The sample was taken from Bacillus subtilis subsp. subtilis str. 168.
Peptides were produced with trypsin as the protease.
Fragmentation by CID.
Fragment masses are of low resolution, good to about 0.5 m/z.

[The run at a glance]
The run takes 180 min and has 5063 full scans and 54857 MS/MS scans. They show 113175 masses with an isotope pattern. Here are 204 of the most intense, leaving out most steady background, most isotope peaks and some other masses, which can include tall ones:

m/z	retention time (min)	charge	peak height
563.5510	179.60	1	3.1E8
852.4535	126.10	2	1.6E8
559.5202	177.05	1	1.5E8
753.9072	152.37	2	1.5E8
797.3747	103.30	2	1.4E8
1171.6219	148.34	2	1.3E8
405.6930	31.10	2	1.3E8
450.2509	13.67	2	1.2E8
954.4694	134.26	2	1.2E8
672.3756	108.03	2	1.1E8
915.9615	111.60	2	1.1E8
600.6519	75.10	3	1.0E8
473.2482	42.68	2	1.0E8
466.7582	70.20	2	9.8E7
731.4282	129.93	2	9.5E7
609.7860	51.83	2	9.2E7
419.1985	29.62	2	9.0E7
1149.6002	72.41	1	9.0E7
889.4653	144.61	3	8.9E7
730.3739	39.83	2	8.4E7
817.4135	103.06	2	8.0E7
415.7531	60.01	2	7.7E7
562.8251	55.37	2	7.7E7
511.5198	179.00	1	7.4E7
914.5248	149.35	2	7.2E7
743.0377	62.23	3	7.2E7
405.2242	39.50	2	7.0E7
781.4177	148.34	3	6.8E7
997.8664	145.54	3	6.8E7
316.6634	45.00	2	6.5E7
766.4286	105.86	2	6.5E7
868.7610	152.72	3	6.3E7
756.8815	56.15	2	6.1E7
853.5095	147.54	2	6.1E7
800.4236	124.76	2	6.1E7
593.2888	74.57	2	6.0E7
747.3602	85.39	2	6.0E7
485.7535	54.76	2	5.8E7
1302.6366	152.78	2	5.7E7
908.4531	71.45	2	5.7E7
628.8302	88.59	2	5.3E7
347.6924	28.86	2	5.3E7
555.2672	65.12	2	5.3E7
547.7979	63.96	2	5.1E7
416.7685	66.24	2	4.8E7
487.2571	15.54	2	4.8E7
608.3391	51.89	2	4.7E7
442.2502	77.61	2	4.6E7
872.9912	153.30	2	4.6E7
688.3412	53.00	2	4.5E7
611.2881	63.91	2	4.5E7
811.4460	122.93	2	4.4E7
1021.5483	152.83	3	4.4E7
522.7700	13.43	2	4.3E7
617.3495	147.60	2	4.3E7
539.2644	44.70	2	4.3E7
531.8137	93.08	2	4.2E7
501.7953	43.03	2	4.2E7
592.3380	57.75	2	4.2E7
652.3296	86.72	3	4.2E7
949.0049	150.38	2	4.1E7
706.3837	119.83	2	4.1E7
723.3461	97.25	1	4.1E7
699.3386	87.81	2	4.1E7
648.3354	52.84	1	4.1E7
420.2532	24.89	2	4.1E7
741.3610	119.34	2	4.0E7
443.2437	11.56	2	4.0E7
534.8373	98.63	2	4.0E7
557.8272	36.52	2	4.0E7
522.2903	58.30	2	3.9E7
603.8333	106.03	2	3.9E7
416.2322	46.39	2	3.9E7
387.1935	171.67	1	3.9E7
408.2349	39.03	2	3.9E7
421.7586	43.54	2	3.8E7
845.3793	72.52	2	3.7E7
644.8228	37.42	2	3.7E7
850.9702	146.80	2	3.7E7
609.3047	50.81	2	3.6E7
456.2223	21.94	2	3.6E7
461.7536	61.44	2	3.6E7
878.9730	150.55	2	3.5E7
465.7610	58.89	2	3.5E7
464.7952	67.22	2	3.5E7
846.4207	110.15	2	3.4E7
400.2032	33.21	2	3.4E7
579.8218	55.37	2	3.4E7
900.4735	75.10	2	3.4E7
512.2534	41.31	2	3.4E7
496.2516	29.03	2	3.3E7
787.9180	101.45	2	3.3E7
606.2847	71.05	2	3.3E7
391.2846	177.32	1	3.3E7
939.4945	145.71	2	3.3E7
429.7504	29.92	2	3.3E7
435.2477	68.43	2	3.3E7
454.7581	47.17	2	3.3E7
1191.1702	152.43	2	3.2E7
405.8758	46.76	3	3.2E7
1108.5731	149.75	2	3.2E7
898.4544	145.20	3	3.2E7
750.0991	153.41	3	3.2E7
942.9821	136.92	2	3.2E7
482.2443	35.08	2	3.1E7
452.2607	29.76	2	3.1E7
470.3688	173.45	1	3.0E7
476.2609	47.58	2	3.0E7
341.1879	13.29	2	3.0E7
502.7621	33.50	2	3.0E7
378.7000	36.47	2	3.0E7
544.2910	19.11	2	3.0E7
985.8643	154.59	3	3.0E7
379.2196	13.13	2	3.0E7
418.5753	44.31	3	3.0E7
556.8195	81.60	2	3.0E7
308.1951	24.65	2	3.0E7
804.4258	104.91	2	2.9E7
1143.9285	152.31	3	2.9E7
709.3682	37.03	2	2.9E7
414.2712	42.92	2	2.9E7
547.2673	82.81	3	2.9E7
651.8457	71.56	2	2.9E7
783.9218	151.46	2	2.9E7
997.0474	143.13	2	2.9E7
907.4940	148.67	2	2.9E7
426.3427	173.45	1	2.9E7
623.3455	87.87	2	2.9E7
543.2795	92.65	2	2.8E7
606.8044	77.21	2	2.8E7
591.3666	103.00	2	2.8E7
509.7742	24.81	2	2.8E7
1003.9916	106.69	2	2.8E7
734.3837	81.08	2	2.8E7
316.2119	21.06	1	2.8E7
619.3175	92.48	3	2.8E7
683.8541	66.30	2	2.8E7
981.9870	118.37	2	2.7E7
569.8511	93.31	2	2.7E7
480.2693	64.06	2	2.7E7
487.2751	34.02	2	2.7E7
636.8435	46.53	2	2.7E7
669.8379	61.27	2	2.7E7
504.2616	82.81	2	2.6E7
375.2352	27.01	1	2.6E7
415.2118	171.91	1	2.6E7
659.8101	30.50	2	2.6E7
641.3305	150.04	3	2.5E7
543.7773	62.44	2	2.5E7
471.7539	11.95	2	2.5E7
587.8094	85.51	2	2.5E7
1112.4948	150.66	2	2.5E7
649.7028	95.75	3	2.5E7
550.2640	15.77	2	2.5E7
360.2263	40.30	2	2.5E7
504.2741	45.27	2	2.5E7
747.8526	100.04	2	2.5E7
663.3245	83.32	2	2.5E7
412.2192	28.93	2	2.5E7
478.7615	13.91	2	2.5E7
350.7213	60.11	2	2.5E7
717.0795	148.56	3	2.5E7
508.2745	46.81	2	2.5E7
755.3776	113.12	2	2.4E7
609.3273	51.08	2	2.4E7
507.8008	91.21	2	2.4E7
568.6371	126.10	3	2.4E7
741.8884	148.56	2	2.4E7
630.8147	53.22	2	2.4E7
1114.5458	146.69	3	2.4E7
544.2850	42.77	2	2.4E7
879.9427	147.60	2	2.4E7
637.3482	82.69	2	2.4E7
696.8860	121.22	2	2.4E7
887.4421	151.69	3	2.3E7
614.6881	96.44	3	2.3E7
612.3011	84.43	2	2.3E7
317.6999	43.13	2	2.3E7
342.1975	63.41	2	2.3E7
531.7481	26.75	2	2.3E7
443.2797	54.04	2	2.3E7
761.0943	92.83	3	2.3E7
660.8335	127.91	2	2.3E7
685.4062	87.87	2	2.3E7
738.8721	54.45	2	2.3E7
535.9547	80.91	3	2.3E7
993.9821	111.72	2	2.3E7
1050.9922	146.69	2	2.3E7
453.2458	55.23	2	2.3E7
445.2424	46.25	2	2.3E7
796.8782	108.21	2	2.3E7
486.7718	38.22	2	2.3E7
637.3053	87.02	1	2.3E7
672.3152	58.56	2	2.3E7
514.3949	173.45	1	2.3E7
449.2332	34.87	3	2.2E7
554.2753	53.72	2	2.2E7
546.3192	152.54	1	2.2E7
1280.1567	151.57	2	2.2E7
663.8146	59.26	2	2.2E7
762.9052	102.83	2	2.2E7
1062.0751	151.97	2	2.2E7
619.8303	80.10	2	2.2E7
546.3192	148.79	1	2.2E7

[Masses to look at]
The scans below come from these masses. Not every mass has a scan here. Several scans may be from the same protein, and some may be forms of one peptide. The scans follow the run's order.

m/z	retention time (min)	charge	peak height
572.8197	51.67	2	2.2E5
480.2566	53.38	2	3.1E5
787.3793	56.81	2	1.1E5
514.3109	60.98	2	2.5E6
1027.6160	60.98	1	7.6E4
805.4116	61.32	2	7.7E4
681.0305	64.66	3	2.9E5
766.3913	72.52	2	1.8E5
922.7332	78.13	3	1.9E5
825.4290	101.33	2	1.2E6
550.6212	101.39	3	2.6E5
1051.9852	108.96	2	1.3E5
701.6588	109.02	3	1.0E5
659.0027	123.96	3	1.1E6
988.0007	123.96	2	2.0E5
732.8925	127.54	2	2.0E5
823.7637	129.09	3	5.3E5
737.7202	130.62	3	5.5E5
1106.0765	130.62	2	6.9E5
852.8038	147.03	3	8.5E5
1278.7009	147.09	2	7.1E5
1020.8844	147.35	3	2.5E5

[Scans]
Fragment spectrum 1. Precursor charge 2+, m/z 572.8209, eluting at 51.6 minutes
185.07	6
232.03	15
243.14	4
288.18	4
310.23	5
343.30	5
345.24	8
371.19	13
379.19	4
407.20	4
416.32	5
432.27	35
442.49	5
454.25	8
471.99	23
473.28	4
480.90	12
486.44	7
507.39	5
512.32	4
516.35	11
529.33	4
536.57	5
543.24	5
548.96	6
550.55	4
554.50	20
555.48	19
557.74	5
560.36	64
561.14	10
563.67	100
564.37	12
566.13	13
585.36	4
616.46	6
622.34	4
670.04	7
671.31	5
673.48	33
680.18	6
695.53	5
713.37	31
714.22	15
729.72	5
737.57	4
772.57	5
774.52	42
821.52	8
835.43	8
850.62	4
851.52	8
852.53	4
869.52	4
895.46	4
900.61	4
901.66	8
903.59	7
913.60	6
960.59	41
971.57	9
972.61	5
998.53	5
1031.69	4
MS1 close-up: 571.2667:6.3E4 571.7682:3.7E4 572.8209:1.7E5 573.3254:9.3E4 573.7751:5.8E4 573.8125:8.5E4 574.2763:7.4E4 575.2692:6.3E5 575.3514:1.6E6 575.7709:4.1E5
Peak assignments:
mz,ion
232.03,y2 +GR
345.24,y3 +I
432.27,y4 +S
560.36,y5 +Q
673.48,y6 +I
774.52,y7 +T
903.59,y8 +E
960.59,y9 +G
480.90,y9 2+
1031.69,y10 +A
516.35,y10 2+
185.07,b2 +LA
371.19,b4 +GE
585.36,b6 +TI
713.37,b7 +Q
913.60,b9 +SI
543.24,y5-NH3
471.99,y9-H2O 2+
454.25,b5-H2O
895.46,b9-H2O
343.30,a4
563.67,p-H2O 2+
714.22,b7 isotope
Proposed peptide: LAGETIQSIGR - 0.99
Protein: Formamidopyrimidine-DNA glycosylase (mutM, O34403)

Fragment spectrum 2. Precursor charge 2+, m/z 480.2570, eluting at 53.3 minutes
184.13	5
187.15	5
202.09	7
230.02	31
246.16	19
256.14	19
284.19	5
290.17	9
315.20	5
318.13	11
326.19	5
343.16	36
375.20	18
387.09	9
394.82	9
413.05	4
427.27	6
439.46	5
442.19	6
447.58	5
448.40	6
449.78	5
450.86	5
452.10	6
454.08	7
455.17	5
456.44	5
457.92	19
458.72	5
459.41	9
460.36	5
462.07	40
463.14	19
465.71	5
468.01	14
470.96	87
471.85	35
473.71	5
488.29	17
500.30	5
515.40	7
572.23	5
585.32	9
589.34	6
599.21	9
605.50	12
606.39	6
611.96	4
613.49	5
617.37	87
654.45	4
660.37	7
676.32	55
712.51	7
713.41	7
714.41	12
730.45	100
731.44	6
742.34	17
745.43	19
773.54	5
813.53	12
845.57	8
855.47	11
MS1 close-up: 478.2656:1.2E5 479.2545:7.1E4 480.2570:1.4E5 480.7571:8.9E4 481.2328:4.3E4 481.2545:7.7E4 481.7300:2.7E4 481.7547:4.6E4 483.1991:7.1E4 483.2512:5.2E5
Peak assignments:
mz,ion
246.16,y2 +VK
375.20,y3 +E
488.29,y4 +I
617.37,y5 +E
730.45,y6 +I
845.57,y7 +D
230.02,b2 +ND
343.16,b3 +I
585.32,b5 +EI
714.41,b6 +E
813.53,b7 +V
712.51,y6-H2O
326.19,b3-NH3
202.09,a2
315.20,a3
470.96,p-H2O 2+
731.44,y6 isotope
Proposed peptide: NDIEIEVK - 0.99
Protein: 7-cyano-7-deazaguanine synthase (queC, O31675)

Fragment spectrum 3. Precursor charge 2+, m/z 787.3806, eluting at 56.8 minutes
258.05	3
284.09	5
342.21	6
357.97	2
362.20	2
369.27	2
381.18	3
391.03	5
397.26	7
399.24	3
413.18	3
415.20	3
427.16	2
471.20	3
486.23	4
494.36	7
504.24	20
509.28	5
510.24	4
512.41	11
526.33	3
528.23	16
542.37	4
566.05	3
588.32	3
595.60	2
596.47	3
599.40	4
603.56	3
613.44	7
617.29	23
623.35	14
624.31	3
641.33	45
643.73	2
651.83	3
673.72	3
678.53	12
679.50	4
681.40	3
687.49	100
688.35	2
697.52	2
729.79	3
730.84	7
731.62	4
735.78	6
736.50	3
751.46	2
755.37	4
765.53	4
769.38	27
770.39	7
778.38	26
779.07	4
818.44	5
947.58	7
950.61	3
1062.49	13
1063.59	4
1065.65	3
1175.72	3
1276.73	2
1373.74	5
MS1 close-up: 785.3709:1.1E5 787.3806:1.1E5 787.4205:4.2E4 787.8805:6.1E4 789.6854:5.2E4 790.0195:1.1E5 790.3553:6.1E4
Peak assignments:
mz,ion
362.20,y3 +NTK
509.28,y4 +F
818.44,y6 +H[Carbamidomethyl]D
947.58,y7 +E
1062.49,y8 +D
1175.72,y9 +I
588.32,y9 2+
1276.73,y10 +T
1373.74,y11 +P
687.49,y11 2+
399.24,b4
512.41,b5 +I
950.61,b8 +DEH[Carbamidomethyl]
1065.65,b9 +D
678.53,y11-H2O 2+
381.18,b4-H2O
494.36,b5-H2O
599.40,a6
778.38,p-H2O 2+
1063.59,y8 isotope
Proposed peptide: LSPTIDEH[Carbamidomethyl]DFNTK - 0.70
Protein: Translation initiation factor IF-3 (infC, P55872), if the peptide is right

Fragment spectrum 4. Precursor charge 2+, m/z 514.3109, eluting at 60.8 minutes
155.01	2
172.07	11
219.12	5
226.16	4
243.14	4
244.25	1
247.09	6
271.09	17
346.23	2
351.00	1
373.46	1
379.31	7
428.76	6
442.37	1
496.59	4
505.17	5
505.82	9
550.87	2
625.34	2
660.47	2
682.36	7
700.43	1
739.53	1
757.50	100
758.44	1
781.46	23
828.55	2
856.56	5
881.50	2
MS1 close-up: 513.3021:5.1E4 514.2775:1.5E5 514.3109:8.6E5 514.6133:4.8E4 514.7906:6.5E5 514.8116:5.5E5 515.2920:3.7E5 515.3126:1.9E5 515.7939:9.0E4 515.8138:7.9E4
Peak assignments:
mz,ion
660.47,y6
757.50,y7 +P
379.31,y7 2+
856.56,y8 +V
428.76,y8 2+
172.07,b2 +GN
271.09,b3 +V
881.50,b9
155.01,b2-NH3
758.44,y7 isotope
Proposed peptide: GNVPTSVLLK - 0.99
Protein: Probable phosphate butyryltransferase (yqiS, P54530)

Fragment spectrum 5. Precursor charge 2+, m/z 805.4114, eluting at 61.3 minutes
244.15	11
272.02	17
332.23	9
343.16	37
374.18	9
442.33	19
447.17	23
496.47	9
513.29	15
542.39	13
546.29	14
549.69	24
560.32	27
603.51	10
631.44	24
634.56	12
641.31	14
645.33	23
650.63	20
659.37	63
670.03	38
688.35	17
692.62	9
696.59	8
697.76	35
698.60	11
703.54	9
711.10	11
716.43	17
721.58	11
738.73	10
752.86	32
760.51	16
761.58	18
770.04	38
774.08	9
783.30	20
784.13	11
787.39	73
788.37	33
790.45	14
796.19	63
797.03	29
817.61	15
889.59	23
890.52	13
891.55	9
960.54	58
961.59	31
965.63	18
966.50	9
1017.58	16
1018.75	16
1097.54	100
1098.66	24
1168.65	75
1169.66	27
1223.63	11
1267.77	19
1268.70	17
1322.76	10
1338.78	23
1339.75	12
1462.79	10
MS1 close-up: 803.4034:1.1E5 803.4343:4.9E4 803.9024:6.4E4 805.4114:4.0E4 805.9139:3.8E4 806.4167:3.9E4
Peak assignments:
mz,ion
645.33,y5
760.51,y6 +D
889.59,y7 +E
960.54,y8 +A
1097.54,y9 +H
1168.65,y10 +A
1267.77,y11 +V
634.56,y11 2+
1338.78,y12 +A
670.03,y12 2+
272.02,b2 +[Carbamidomethyl]-TI
343.16,b3 +A
442.33,b4 +V
513.29,b5 +A
650.63,b6 +H
721.58,b7 +A
965.63,b9 +ED
1223.63,b11 +EE
1322.76,b12 +V
703.54,b7-H2O
244.15,a2
796.19,p-H2O 2+
890.52,y7 isotope
961.59,y8 isotope
966.50,b9 isotope
1098.66,y9 isotope
1169.66,y10 isotope
1268.70,y11 isotope
1339.75,y12 isotope
Proposed peptide: [Carbamidomethyl]-TIAVAHAEDEEVIR - 0.65
Protein: Probable phosphate butyryltransferase (yqiS, P54530), if the peptide is right

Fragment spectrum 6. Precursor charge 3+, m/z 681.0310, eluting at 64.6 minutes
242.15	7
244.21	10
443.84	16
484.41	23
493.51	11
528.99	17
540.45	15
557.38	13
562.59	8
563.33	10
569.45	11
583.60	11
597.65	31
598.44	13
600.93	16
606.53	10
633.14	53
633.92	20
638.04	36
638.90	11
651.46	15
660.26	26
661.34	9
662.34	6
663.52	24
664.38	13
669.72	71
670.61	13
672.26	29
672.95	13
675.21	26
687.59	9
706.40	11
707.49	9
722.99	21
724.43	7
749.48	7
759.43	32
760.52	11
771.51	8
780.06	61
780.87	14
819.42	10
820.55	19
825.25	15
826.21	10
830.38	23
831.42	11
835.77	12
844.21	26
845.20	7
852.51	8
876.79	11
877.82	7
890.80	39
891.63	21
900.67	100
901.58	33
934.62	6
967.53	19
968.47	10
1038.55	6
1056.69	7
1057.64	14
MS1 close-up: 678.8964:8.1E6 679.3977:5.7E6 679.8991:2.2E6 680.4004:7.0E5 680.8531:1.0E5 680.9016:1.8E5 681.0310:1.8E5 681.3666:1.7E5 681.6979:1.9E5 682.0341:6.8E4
Peak assignments:
mz,ion
244.21,y2 +PK
660.26,y6
759.43,y7 +V
830.38,y8 +A
967.53,y9 +H
484.41,y9 2+
1038.55,y10 +A
638.04,y12 2+ +HV
687.59,y13 2+ +V
722.99,y14 2+ +A
780.06,y15 2+ +N
844.21,y16 2+ +Q
563.33,y16 3+
900.67,y17 2+ +L
600.93,y17 3+
242.15,b2 +QI
606.53,b11 2+
651.46,b6-NH3
749.48,b7-H2O
493.51,b9-H2O 2+
1056.69,b10-H2O
528.99,b10-H2O 2+
569.45,y11 2+ or a5
597.65,b11-H2O 2+ or b5
675.21,p-H2O 3+
661.34,y6 isotope
760.52,y7 isotope
831.42,y8 isotope
968.47,y9 isotope
Proposed peptide: QILQNAVHVAHAVGNNMPK - 0.99
Protein: Probable phosphate butyryltransferase (yqiS, P54530)

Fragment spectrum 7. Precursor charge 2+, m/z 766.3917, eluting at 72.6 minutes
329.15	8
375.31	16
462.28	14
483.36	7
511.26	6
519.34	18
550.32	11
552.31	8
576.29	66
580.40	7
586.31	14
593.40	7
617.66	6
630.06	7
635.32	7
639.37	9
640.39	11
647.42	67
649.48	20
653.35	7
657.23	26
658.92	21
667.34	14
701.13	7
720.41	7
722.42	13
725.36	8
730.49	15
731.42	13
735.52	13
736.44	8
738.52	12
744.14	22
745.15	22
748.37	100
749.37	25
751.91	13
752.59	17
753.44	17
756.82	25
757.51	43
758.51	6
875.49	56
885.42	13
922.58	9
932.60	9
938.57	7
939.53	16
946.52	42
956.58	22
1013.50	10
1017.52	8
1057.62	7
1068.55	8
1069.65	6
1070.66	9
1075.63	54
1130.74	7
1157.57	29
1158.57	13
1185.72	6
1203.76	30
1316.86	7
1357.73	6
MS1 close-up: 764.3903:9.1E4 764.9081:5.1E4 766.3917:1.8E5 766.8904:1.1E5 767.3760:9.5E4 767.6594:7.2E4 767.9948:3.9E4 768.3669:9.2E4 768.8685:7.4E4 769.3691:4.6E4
Peak assignments:
mz,ion
375.31,y3 +TVR
462.28,y4 +S
519.34,y5 +G
576.29,y6 +G
647.42,y7 +A
875.49,y9 +ID
946.52,y10 +A
1075.63,y11 +E
1203.76,y12 +Q
1316.86,y13 +L
658.92,y13 2+
329.15,b3 +NTL
586.31,b5 +QE
657.23,b6 +A
885.42,b8 +ID
956.58,b9 +A
1013.50,b10 +G
1070.66,b11 +G
1157.57,b12 +S
1357.73,b14 +TV
1057.62,y11-H2O
1185.72,y12-H2O
593.40,y12-H2O 2+
639.37,b6-H2O
640.39,b6-NH3
753.44,b7-NH3
938.57,b9-H2O
939.53,b9-NH3
757.51,p-H2O 2+
1158.57,b12 isotope
Proposed peptide: NTLQEAIDAGGSTVR - 0.99
Protein: Formamidopyrimidine-DNA glycosylase (mutM, O34403)

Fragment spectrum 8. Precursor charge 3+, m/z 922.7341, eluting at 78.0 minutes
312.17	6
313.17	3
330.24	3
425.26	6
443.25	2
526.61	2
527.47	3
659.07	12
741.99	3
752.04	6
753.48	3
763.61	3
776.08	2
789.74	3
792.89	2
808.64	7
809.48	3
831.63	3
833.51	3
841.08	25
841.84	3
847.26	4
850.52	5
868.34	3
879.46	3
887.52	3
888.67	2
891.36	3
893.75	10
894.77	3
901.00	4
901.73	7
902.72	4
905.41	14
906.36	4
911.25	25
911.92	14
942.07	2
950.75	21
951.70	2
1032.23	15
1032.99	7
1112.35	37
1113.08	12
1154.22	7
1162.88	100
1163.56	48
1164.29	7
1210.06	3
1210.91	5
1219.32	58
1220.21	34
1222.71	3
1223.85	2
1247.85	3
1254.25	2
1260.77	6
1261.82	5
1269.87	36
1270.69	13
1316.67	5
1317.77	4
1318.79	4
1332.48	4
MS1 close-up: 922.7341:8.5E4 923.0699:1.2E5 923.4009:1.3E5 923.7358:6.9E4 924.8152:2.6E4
Peak assignments:
mz,ion
753.48,y6
1316.67,y11
752.04,y13 2+ +AD
808.64,y14 2+ +I
893.75,y16 2+ +GI
950.75,y17 2+ +N
1032.23,y18 2+ +Y
1112.35,y19 2+ +C[Carbamidomethyl]
1162.88,y20 2+ +T
1219.32,y21 2+ +L
1269.87,y22 2+ +T
330.24,b3 +NNT
443.25,b4 +L
312.17,b3-H2O
659.07,y11 2+ or b12-H2O 2+
841.08,y22-H2O 3+ or y22-NH3 3+
1317.77,y11 isotope
Proposed peptide: NNTLTC[Carbamidomethyl]YNGIIADGC[Carbamidomethyl]GEC[Carbamidomethyl]PAC[Carbamidomethyl]HLR - 0.99
Protein: 7-cyano-7-deazaguanine synthase (queC, O31675)

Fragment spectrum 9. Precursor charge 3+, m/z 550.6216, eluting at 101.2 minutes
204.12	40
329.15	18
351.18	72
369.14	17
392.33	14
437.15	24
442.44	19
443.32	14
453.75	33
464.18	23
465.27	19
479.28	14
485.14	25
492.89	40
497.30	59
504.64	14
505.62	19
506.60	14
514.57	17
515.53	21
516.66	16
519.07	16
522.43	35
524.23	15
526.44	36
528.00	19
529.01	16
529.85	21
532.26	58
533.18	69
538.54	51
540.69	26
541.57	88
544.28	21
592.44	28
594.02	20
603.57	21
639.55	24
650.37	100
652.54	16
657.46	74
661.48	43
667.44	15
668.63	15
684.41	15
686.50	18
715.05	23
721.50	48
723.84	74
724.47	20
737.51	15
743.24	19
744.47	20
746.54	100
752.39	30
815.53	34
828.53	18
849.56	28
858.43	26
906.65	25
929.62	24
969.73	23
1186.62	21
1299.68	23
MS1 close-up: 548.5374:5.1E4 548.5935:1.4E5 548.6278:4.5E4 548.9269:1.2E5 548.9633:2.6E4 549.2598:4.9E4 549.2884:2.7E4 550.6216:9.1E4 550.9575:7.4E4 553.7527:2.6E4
Peak assignments:
mz,ion
204.12,y2 +GK
351.18,y3 +F
464.18,y4 +L
592.44,y5 +Q
721.50,y6 +E
849.56,y8 +GA
906.65,y9 +G
453.75,y9 2+
497.30,y10 2+ +S
661.48,y14 2+
746.54,y16 2+ +GL
329.15,b4
544.28,b7 +SGA
657.46,b8 +I
744.47,b9 +S
858.43,b11 +GG
929.62,b12 +A
529.85,b13 2+ +E
1186.62,b14 +Q
594.02,b14 2+
1299.68,b15 +L
650.37,b15 2+
723.84,b16 2+ +F
752.39,b17 2+ +G
652.54,y14-H2O 2+
526.44,b7-H2O
392.33,b10-H2O 2+
715.05,b16-H2O 2+
Proposed peptide: SAGLSGAISGGAEQLFGK - 0.99
Protein: Probable protein-export membrane protein SecG (secG, O32233)

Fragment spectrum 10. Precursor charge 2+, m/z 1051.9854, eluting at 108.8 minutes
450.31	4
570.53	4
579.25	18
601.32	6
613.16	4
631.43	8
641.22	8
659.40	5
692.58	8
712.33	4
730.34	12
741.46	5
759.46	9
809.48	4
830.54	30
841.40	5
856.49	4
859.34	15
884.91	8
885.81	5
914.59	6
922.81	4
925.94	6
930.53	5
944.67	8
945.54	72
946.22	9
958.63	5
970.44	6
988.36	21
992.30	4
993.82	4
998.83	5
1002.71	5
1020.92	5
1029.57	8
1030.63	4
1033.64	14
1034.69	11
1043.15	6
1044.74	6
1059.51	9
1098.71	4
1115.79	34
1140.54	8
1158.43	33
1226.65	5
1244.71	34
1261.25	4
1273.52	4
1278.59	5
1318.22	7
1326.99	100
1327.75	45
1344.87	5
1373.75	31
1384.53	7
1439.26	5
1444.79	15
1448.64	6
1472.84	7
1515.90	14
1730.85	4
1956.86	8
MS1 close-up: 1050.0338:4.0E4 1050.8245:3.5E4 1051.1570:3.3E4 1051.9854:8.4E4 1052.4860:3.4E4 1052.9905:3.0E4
Peak assignments:
mz,ion
631.43,y5
759.46,y6 +Q
830.54,y7 +A
945.54,y8 +D
1044.74,y9 +V
1115.79,y10 +A
1244.71,y11 +E
1373.75,y12 +E
1444.79,y13 +A
1515.90,y14 +A
659.40,b6
730.34,b7 +A
859.34,b8 +E
988.36,b9 +E
1059.51,b10 +A
1158.43,b11 +V
1273.52,b12 +D
1730.85,b16
741.46,y6-H2O
1098.71,y10-NH3
1226.65,y11-H2O
641.22,b6-H2O
712.33,b7-H2O
841.40,b8-H2O
970.44,b9-H2O
1140.54,b11-H2O
1043.15,p-H2O 2+
Proposed peptide: EAEEEAAEEAVDAQEELLK - 0.99
Protein: Large-conductance mechanosensitive channel (mscL, P94585)

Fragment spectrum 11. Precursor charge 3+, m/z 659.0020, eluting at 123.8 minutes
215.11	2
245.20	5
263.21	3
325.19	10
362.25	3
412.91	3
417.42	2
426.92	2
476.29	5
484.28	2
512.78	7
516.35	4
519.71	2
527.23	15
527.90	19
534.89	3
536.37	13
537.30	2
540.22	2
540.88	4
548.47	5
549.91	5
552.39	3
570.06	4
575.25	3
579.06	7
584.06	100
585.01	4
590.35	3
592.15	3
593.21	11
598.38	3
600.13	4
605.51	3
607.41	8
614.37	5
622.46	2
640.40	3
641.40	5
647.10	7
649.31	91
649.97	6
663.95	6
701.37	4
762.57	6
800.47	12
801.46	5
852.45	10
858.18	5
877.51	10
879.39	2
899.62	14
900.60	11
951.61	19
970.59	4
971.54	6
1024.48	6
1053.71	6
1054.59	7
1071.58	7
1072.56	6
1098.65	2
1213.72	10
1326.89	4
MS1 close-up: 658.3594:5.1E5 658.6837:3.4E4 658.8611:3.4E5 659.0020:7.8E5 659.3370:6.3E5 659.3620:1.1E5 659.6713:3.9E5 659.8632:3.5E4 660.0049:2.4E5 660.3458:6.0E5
Peak assignments:
mz,ion
552.39,y4
649.31,y5 +P
325.19,y5 2+
762.57,y6 +I
877.51,y7 +D
1024.48,y8 +F
512.78,y8 2+
852.45,b9
426.92,b9 2+
951.61,b10 +V
476.29,b10 2+
1098.65,b11 +F
549.91,b11 2+
1213.72,b12 +D
607.41,b12 2+
1326.89,b13 +I
663.95,b13 2+
527.23,b6-H2O
540.88,b11-H2O 2+
Proposed peptide: SASVLSHVAVFDIPDFDR - 0.90
Protein: Probable phosphate butyryltransferase (yqiS, P54530)

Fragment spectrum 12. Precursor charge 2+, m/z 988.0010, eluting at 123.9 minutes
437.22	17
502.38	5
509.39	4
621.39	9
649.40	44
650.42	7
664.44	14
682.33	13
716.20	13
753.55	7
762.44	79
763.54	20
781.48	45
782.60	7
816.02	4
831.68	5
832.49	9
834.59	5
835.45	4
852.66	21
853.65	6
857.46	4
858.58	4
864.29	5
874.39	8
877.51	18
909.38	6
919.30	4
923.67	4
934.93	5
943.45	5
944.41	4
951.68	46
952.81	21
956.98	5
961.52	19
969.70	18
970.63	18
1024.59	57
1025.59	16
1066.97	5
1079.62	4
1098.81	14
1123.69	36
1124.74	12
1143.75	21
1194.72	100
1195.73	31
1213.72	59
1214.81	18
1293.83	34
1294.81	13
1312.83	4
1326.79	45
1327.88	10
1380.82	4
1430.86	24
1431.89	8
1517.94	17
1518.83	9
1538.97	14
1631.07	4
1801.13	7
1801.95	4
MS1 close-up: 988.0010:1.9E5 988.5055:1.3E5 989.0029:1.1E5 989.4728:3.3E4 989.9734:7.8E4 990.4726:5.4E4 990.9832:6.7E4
Same neutral mass as scan 11, at another charge and at about the same time. Shared peaks include scan 11's b10, b11, b12, b13, y5, y6, y7 and y8.
Peak assignments:
mz,ion
437.22,y3 +FDR
649.40,y5 +PD
762.44,y6 +I
877.51,y7 +D
1024.59,y8 +F
1123.69,y9 +V
1194.72,y10 +A
1293.83,y11 +V
1430.86,y12 +H
716.20,y12 2+
1517.94,y13 +S
1631.07,y14 +L
816.02,y14 2+
909.38,y16 2+ +SV
682.33,b7
781.48,b8 +V
852.66,b9 +A
951.68,b10 +V
1098.81,b11 +F
1213.72,b12 +D
1326.79,b13 +I
1538.97,b15 +PD
1801.13,b17 +FD
664.44,b7-H2O
834.59,b9-H2O
753.55,a8
923.67,a10
650.42,y5 isotope
782.60,b8 isotope
853.65,b9 isotope
952.81,b10 isotope
1025.59,y8 isotope
1124.74,y9 isotope
1195.73,y10 isotope
1214.81,b12 isotope
1294.81,y11 isotope
1327.88,b13 isotope
1431.89,y12 isotope
1518.83,y13 isotope
1801.95,b17 isotope
Proposed peptide: SASVLSHVAVFDIPDFDR - 0.99
Protein: Probable phosphate butyryltransferase (yqiS, P54530)

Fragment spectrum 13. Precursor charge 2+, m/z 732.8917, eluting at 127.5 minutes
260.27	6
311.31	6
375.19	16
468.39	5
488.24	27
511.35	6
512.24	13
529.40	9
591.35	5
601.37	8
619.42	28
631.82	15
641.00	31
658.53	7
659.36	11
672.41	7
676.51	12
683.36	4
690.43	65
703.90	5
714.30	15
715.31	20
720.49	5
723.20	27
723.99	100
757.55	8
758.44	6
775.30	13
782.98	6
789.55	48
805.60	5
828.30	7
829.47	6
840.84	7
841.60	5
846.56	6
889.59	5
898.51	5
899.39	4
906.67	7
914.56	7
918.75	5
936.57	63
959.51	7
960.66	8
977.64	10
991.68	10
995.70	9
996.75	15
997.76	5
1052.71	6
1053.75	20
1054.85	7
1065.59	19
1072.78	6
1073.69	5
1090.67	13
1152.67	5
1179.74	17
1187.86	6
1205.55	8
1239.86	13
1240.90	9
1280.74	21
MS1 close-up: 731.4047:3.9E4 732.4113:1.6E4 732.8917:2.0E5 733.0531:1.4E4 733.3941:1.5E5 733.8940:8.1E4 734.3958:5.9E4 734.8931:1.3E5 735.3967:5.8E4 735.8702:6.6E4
Peak assignments:
mz,ion
260.27,y2 +LK
375.19,y3 +D
488.24,y4 +L
619.42,y5 +M
690.43,y6 +A
789.55,y7 +V
936.57,y8 +F
1065.59,y9 +E
1179.74,y10 +N
1280.74,y11 +T
641.00,y11 2+
529.40,b5
846.56,b8 +FVA
977.64,b9 +M
1090.67,b10 +L
1205.55,b11 +D
601.37,y5-H2O
672.41,y6-H2O
511.35,b5-H2O
512.24,b5-NH3
658.53,b6-H2O
659.36,b6-NH3
757.55,b7-H2O
959.51,b9-H2O
676.51,y12 2+ or b6
723.99,p-H2O 2+
Proposed peptide: LATNEFVAMLDLK - 0.99
Protein: Purine nucleoside transport protein NupG (nupG, P42312)

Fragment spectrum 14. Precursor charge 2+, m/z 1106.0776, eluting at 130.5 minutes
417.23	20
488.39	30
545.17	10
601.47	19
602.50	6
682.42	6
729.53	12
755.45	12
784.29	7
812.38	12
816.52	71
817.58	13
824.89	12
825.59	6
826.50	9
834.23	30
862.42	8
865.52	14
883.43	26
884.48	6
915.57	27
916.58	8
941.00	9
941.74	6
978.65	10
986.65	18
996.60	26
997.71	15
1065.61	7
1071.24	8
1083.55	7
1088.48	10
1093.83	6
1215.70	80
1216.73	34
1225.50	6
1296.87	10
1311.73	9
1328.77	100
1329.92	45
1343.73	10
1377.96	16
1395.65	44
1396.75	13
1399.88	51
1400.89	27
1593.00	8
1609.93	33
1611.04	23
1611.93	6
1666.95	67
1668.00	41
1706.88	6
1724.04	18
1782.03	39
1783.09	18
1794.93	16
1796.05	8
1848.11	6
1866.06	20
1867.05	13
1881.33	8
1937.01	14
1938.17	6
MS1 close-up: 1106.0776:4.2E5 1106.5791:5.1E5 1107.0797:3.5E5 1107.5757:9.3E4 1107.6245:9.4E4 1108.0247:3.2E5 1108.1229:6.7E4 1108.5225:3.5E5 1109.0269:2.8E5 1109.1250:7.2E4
Peak assignments:
mz,ion
417.23,y4
488.39,y5 +A
601.47,y6 +I
729.53,y7 +Q
816.52,y8 +S
915.57,y9 +V
986.65,y10 +A
1215.70,y12 +DN
1328.77,y13 +L
1399.88,y14 +A
1609.93,y16 +PL
1666.95,y17 +G
834.23,y17 2+
1782.03,y18 +D
941.00,y19 2+ +V
545.17,b5
812.38,b8 +GPL
883.43,b9 +A
996.60,b10 +L
1225.50,b12 +DN
1395.65,b14 +AV
1724.04,b17 +SQI
1794.93,b18 +A
1866.06,b19 +A
1937.01,b20 +A
1311.73,y13-NH3
682.42,b7-NH3
865.52,b9-H2O
978.65,b10-H2O
1706.88,b17-NH3
1848.11,b19-H2O
602.50,y6 isotope
817.58,y8 isotope
884.48,b9 isotope
916.58,y9 isotope
1216.73,y12 isotope
1329.92,y13 isotope
1396.75,b14 isotope
1400.89,y14 isotope
1611.04,y16 isotope
1668.00,y17 isotope
1783.09,y18 isotope
1796.05,b18 isotope
1867.05,b19 isotope
1938.17,b20 isotope
Proposed peptide: GC[Carbamidomethyl]IVDGPLALDNAVSQIAAAQK - 0.99
Protein: Probable phosphate butyryltransferase (yqiS, P54530)

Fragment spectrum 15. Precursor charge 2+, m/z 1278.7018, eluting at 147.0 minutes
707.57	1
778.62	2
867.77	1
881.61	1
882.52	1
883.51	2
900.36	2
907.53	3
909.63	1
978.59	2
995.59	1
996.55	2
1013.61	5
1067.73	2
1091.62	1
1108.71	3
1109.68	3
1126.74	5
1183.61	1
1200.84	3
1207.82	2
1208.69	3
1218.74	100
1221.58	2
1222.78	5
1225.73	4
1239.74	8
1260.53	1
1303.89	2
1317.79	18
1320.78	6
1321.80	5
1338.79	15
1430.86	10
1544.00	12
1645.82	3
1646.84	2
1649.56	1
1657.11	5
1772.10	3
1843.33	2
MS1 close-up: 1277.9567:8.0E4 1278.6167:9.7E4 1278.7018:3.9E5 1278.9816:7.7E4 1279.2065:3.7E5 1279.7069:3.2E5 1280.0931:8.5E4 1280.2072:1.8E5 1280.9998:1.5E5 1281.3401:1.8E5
Peak assignments:
mz,ion
707.57,y6
778.62,y7 +A
907.53,y8 +E
1218.74,y11 +PTI
1317.79,y12 +V
1430.86,y13 +L
1544.00,y14 +L
1657.11,y15 +I
1772.10,y16 +D
1013.61,b11
1126.74,b12 +L
1239.74,b13 +L
1338.79,b14 +V
1200.84,y11-H2O
995.59,b11-H2O
996.55,b11-NH3
1108.71,b12-H2O
1221.58,b13-H2O
1320.78,b14-H2O
Proposed peptide: ISGDVAGNADILLVPTIEAGNILYK - 0.90
Protein: Probable phosphate butyryltransferase (yqiS, P54530)

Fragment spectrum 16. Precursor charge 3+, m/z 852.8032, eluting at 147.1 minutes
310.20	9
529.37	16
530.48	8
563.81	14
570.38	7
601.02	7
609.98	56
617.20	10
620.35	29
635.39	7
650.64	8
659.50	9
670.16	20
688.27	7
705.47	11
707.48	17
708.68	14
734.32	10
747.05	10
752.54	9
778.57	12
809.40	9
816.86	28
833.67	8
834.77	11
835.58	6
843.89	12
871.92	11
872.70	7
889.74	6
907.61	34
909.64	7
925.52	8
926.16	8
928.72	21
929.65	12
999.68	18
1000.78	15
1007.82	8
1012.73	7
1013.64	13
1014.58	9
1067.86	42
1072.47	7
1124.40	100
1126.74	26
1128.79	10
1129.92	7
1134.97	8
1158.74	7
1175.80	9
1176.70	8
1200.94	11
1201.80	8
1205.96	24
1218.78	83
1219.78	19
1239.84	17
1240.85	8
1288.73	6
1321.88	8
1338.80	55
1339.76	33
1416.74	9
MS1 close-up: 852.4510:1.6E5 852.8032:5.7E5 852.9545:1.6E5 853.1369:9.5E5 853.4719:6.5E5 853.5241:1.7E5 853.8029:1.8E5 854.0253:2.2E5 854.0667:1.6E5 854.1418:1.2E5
Same neutral mass as scan 15, in a different charge state and at about the same time. Shared peaks include scan 15's b11, b12, b13, b14, y6, y7, y8 and y11.
Peak assignments:
mz,ion
310.20,y2 +YK
707.48,y6
778.57,y7 +A
907.61,y8 +E
1218.78,y11 +PTI
609.98,y11 2+
659.50,y12 2+ +V
1007.82,y19 2+
1013.64,b11
1126.74,b12 +L
563.81,b12 2+
1239.84,b13 +L
620.35,b13 2+
1338.80,b14 +V
670.16,b14 2+
925.52,b19 2+
1067.86,b22 2+ +GNI
1124.40,b23 2+ +L
1205.96,b24 2+ +Y
1321.88,b14-NH3
650.64,y5 or y12-H2O 2+
1014.58,b11 isotope
1219.78,y11 isotope
1240.85,b13 isotope
1339.76,b14 isotope
Proposed peptide: ISGDVAGNADILLVPTIEAGNILYK - 0.90
Protein: Probable phosphate butyryltransferase (yqiS, P54530)

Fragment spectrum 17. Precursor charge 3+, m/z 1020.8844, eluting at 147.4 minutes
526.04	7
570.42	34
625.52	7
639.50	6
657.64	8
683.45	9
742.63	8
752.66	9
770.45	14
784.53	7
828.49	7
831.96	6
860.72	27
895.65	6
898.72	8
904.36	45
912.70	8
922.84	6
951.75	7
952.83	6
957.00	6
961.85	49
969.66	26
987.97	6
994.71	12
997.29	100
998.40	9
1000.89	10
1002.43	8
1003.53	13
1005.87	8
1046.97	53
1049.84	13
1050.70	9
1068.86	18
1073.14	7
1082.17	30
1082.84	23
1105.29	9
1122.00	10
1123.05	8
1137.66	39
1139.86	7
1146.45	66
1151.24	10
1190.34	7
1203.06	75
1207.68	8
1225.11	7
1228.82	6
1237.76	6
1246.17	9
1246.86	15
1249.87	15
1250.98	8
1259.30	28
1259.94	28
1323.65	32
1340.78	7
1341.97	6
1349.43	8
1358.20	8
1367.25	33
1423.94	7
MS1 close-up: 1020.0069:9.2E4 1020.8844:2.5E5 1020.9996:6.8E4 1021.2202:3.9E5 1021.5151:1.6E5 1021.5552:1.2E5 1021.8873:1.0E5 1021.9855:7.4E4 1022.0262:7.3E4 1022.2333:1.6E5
Peak assignments:
mz,ion
570.42,y5
683.45,y6 +I
784.53,y7 +T
912.70,y8 +Q
1049.84,y9 +H
1249.87,y11 +SI
625.52,y11 2+
831.96,y15 2+
860.72,y16 2+ +G
904.36,y17 2+ +S
961.85,y18 2+ +D
997.29,y19 2+ +A
1046.97,y20 2+ +V
1082.17,y21 2+ +A
1146.45,y22 2+ +Q
1203.06,y23 2+ +L
1259.30,y24 2+ +L
1323.65,y25 2+ +Q
657.64,b7
770.45,b8 +L
898.72,b9 +Q
969.66,b10 +A
1068.86,b11 +V
1139.86,b12 +A
1246.17,b25 2+
639.50,b7-H2O
752.66,b8-H2O
951.75,b10-H2O
742.63,a8
1250.98,y11 isotope
Proposed peptide: SGALSQLLQAVADSGSNVLSIHQTIPLQGR - 0.99
Protein: UPF0735 ACT domain-containing protein YszB (yszB, P21204)

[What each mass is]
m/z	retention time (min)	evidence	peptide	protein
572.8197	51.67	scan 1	LAGETIQSIGR	mutM
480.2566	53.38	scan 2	NDIEIEVK	queC
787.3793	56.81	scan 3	LSPTIDEH[Carbamidomethyl]DFNTK (uncertain)	infC, if the peptide is right
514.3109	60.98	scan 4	GNVPTSVLLK	yqiS
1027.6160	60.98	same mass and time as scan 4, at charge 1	GNVPTSVLLK	yqiS
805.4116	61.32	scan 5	[Carbamidomethyl]-TIAVAHAEDEEVIR (uncertain)	yqiS, if the peptide is right
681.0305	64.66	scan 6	QILQNAVHVAHAVGNNMPK	yqiS
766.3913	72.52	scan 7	NTLQEAIDAGGSTVR	mutM
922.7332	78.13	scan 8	NNTLTC[Carbamidomethyl]YNGIIADGC[Carbamidomethyl]GEC[Carbamidomethyl]PAC[Carbamidomethyl]HLR	queC
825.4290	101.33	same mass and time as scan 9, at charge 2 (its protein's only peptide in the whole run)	SAGLSGAISGGAEQLFGK	secG (rests on one peptide)
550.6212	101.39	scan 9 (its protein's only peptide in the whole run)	SAGLSGAISGGAEQLFGK	secG (rests on one peptide)
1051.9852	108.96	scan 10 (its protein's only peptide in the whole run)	EAEEEAAEEAVDAQEELLK	mscL (rests on one peptide)
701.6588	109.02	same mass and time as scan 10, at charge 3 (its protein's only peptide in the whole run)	EAEEEAAEEAVDAQEELLK	mscL (rests on one peptide)
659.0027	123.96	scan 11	SASVLSHVAVFDIPDFDR	yqiS
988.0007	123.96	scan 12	SASVLSHVAVFDIPDFDR	yqiS
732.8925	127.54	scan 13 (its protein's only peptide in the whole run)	LATNEFVAMLDLK	nupG (rests on one peptide)
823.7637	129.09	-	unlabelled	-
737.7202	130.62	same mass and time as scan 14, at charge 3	GC[Carbamidomethyl]IVDGPLALDNAVSQIAAAQK	yqiS
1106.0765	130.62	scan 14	GC[Carbamidomethyl]IVDGPLALDNAVSQIAAAQK	yqiS
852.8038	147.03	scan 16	ISGDVAGNADILLVPTIEAGNILYK	yqiS
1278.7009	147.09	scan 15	ISGDVAGNADILLVPTIEAGNILYK	yqiS
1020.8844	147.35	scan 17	SGALSQLLQAVADSGSNVLSIHQTIPLQGR	yszB

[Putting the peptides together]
- Scans 1 and 7: 2 peptides of Formamidopyrimidine-DNA glycosylase (mutM, O34403). These scans cover residues 47-57 and 209-223 of its 276 residues.
- Scans 2 and 8: 2 peptides of 7-cyano-7-deazaguanine synthase (queC, O31675). These scans cover residues 78-85 and 181-204 of its 219 residues.
- Scans 4, 6, 11, 12, 14, 15 and 16: 5 peptides of Probable phosphate butyryltransferase (yqiS, P54530). These scans cover residues 94-103, 114-131, 151-169, 203-224 and 226-250 of its 299 residues. Scan 5 may belong here too.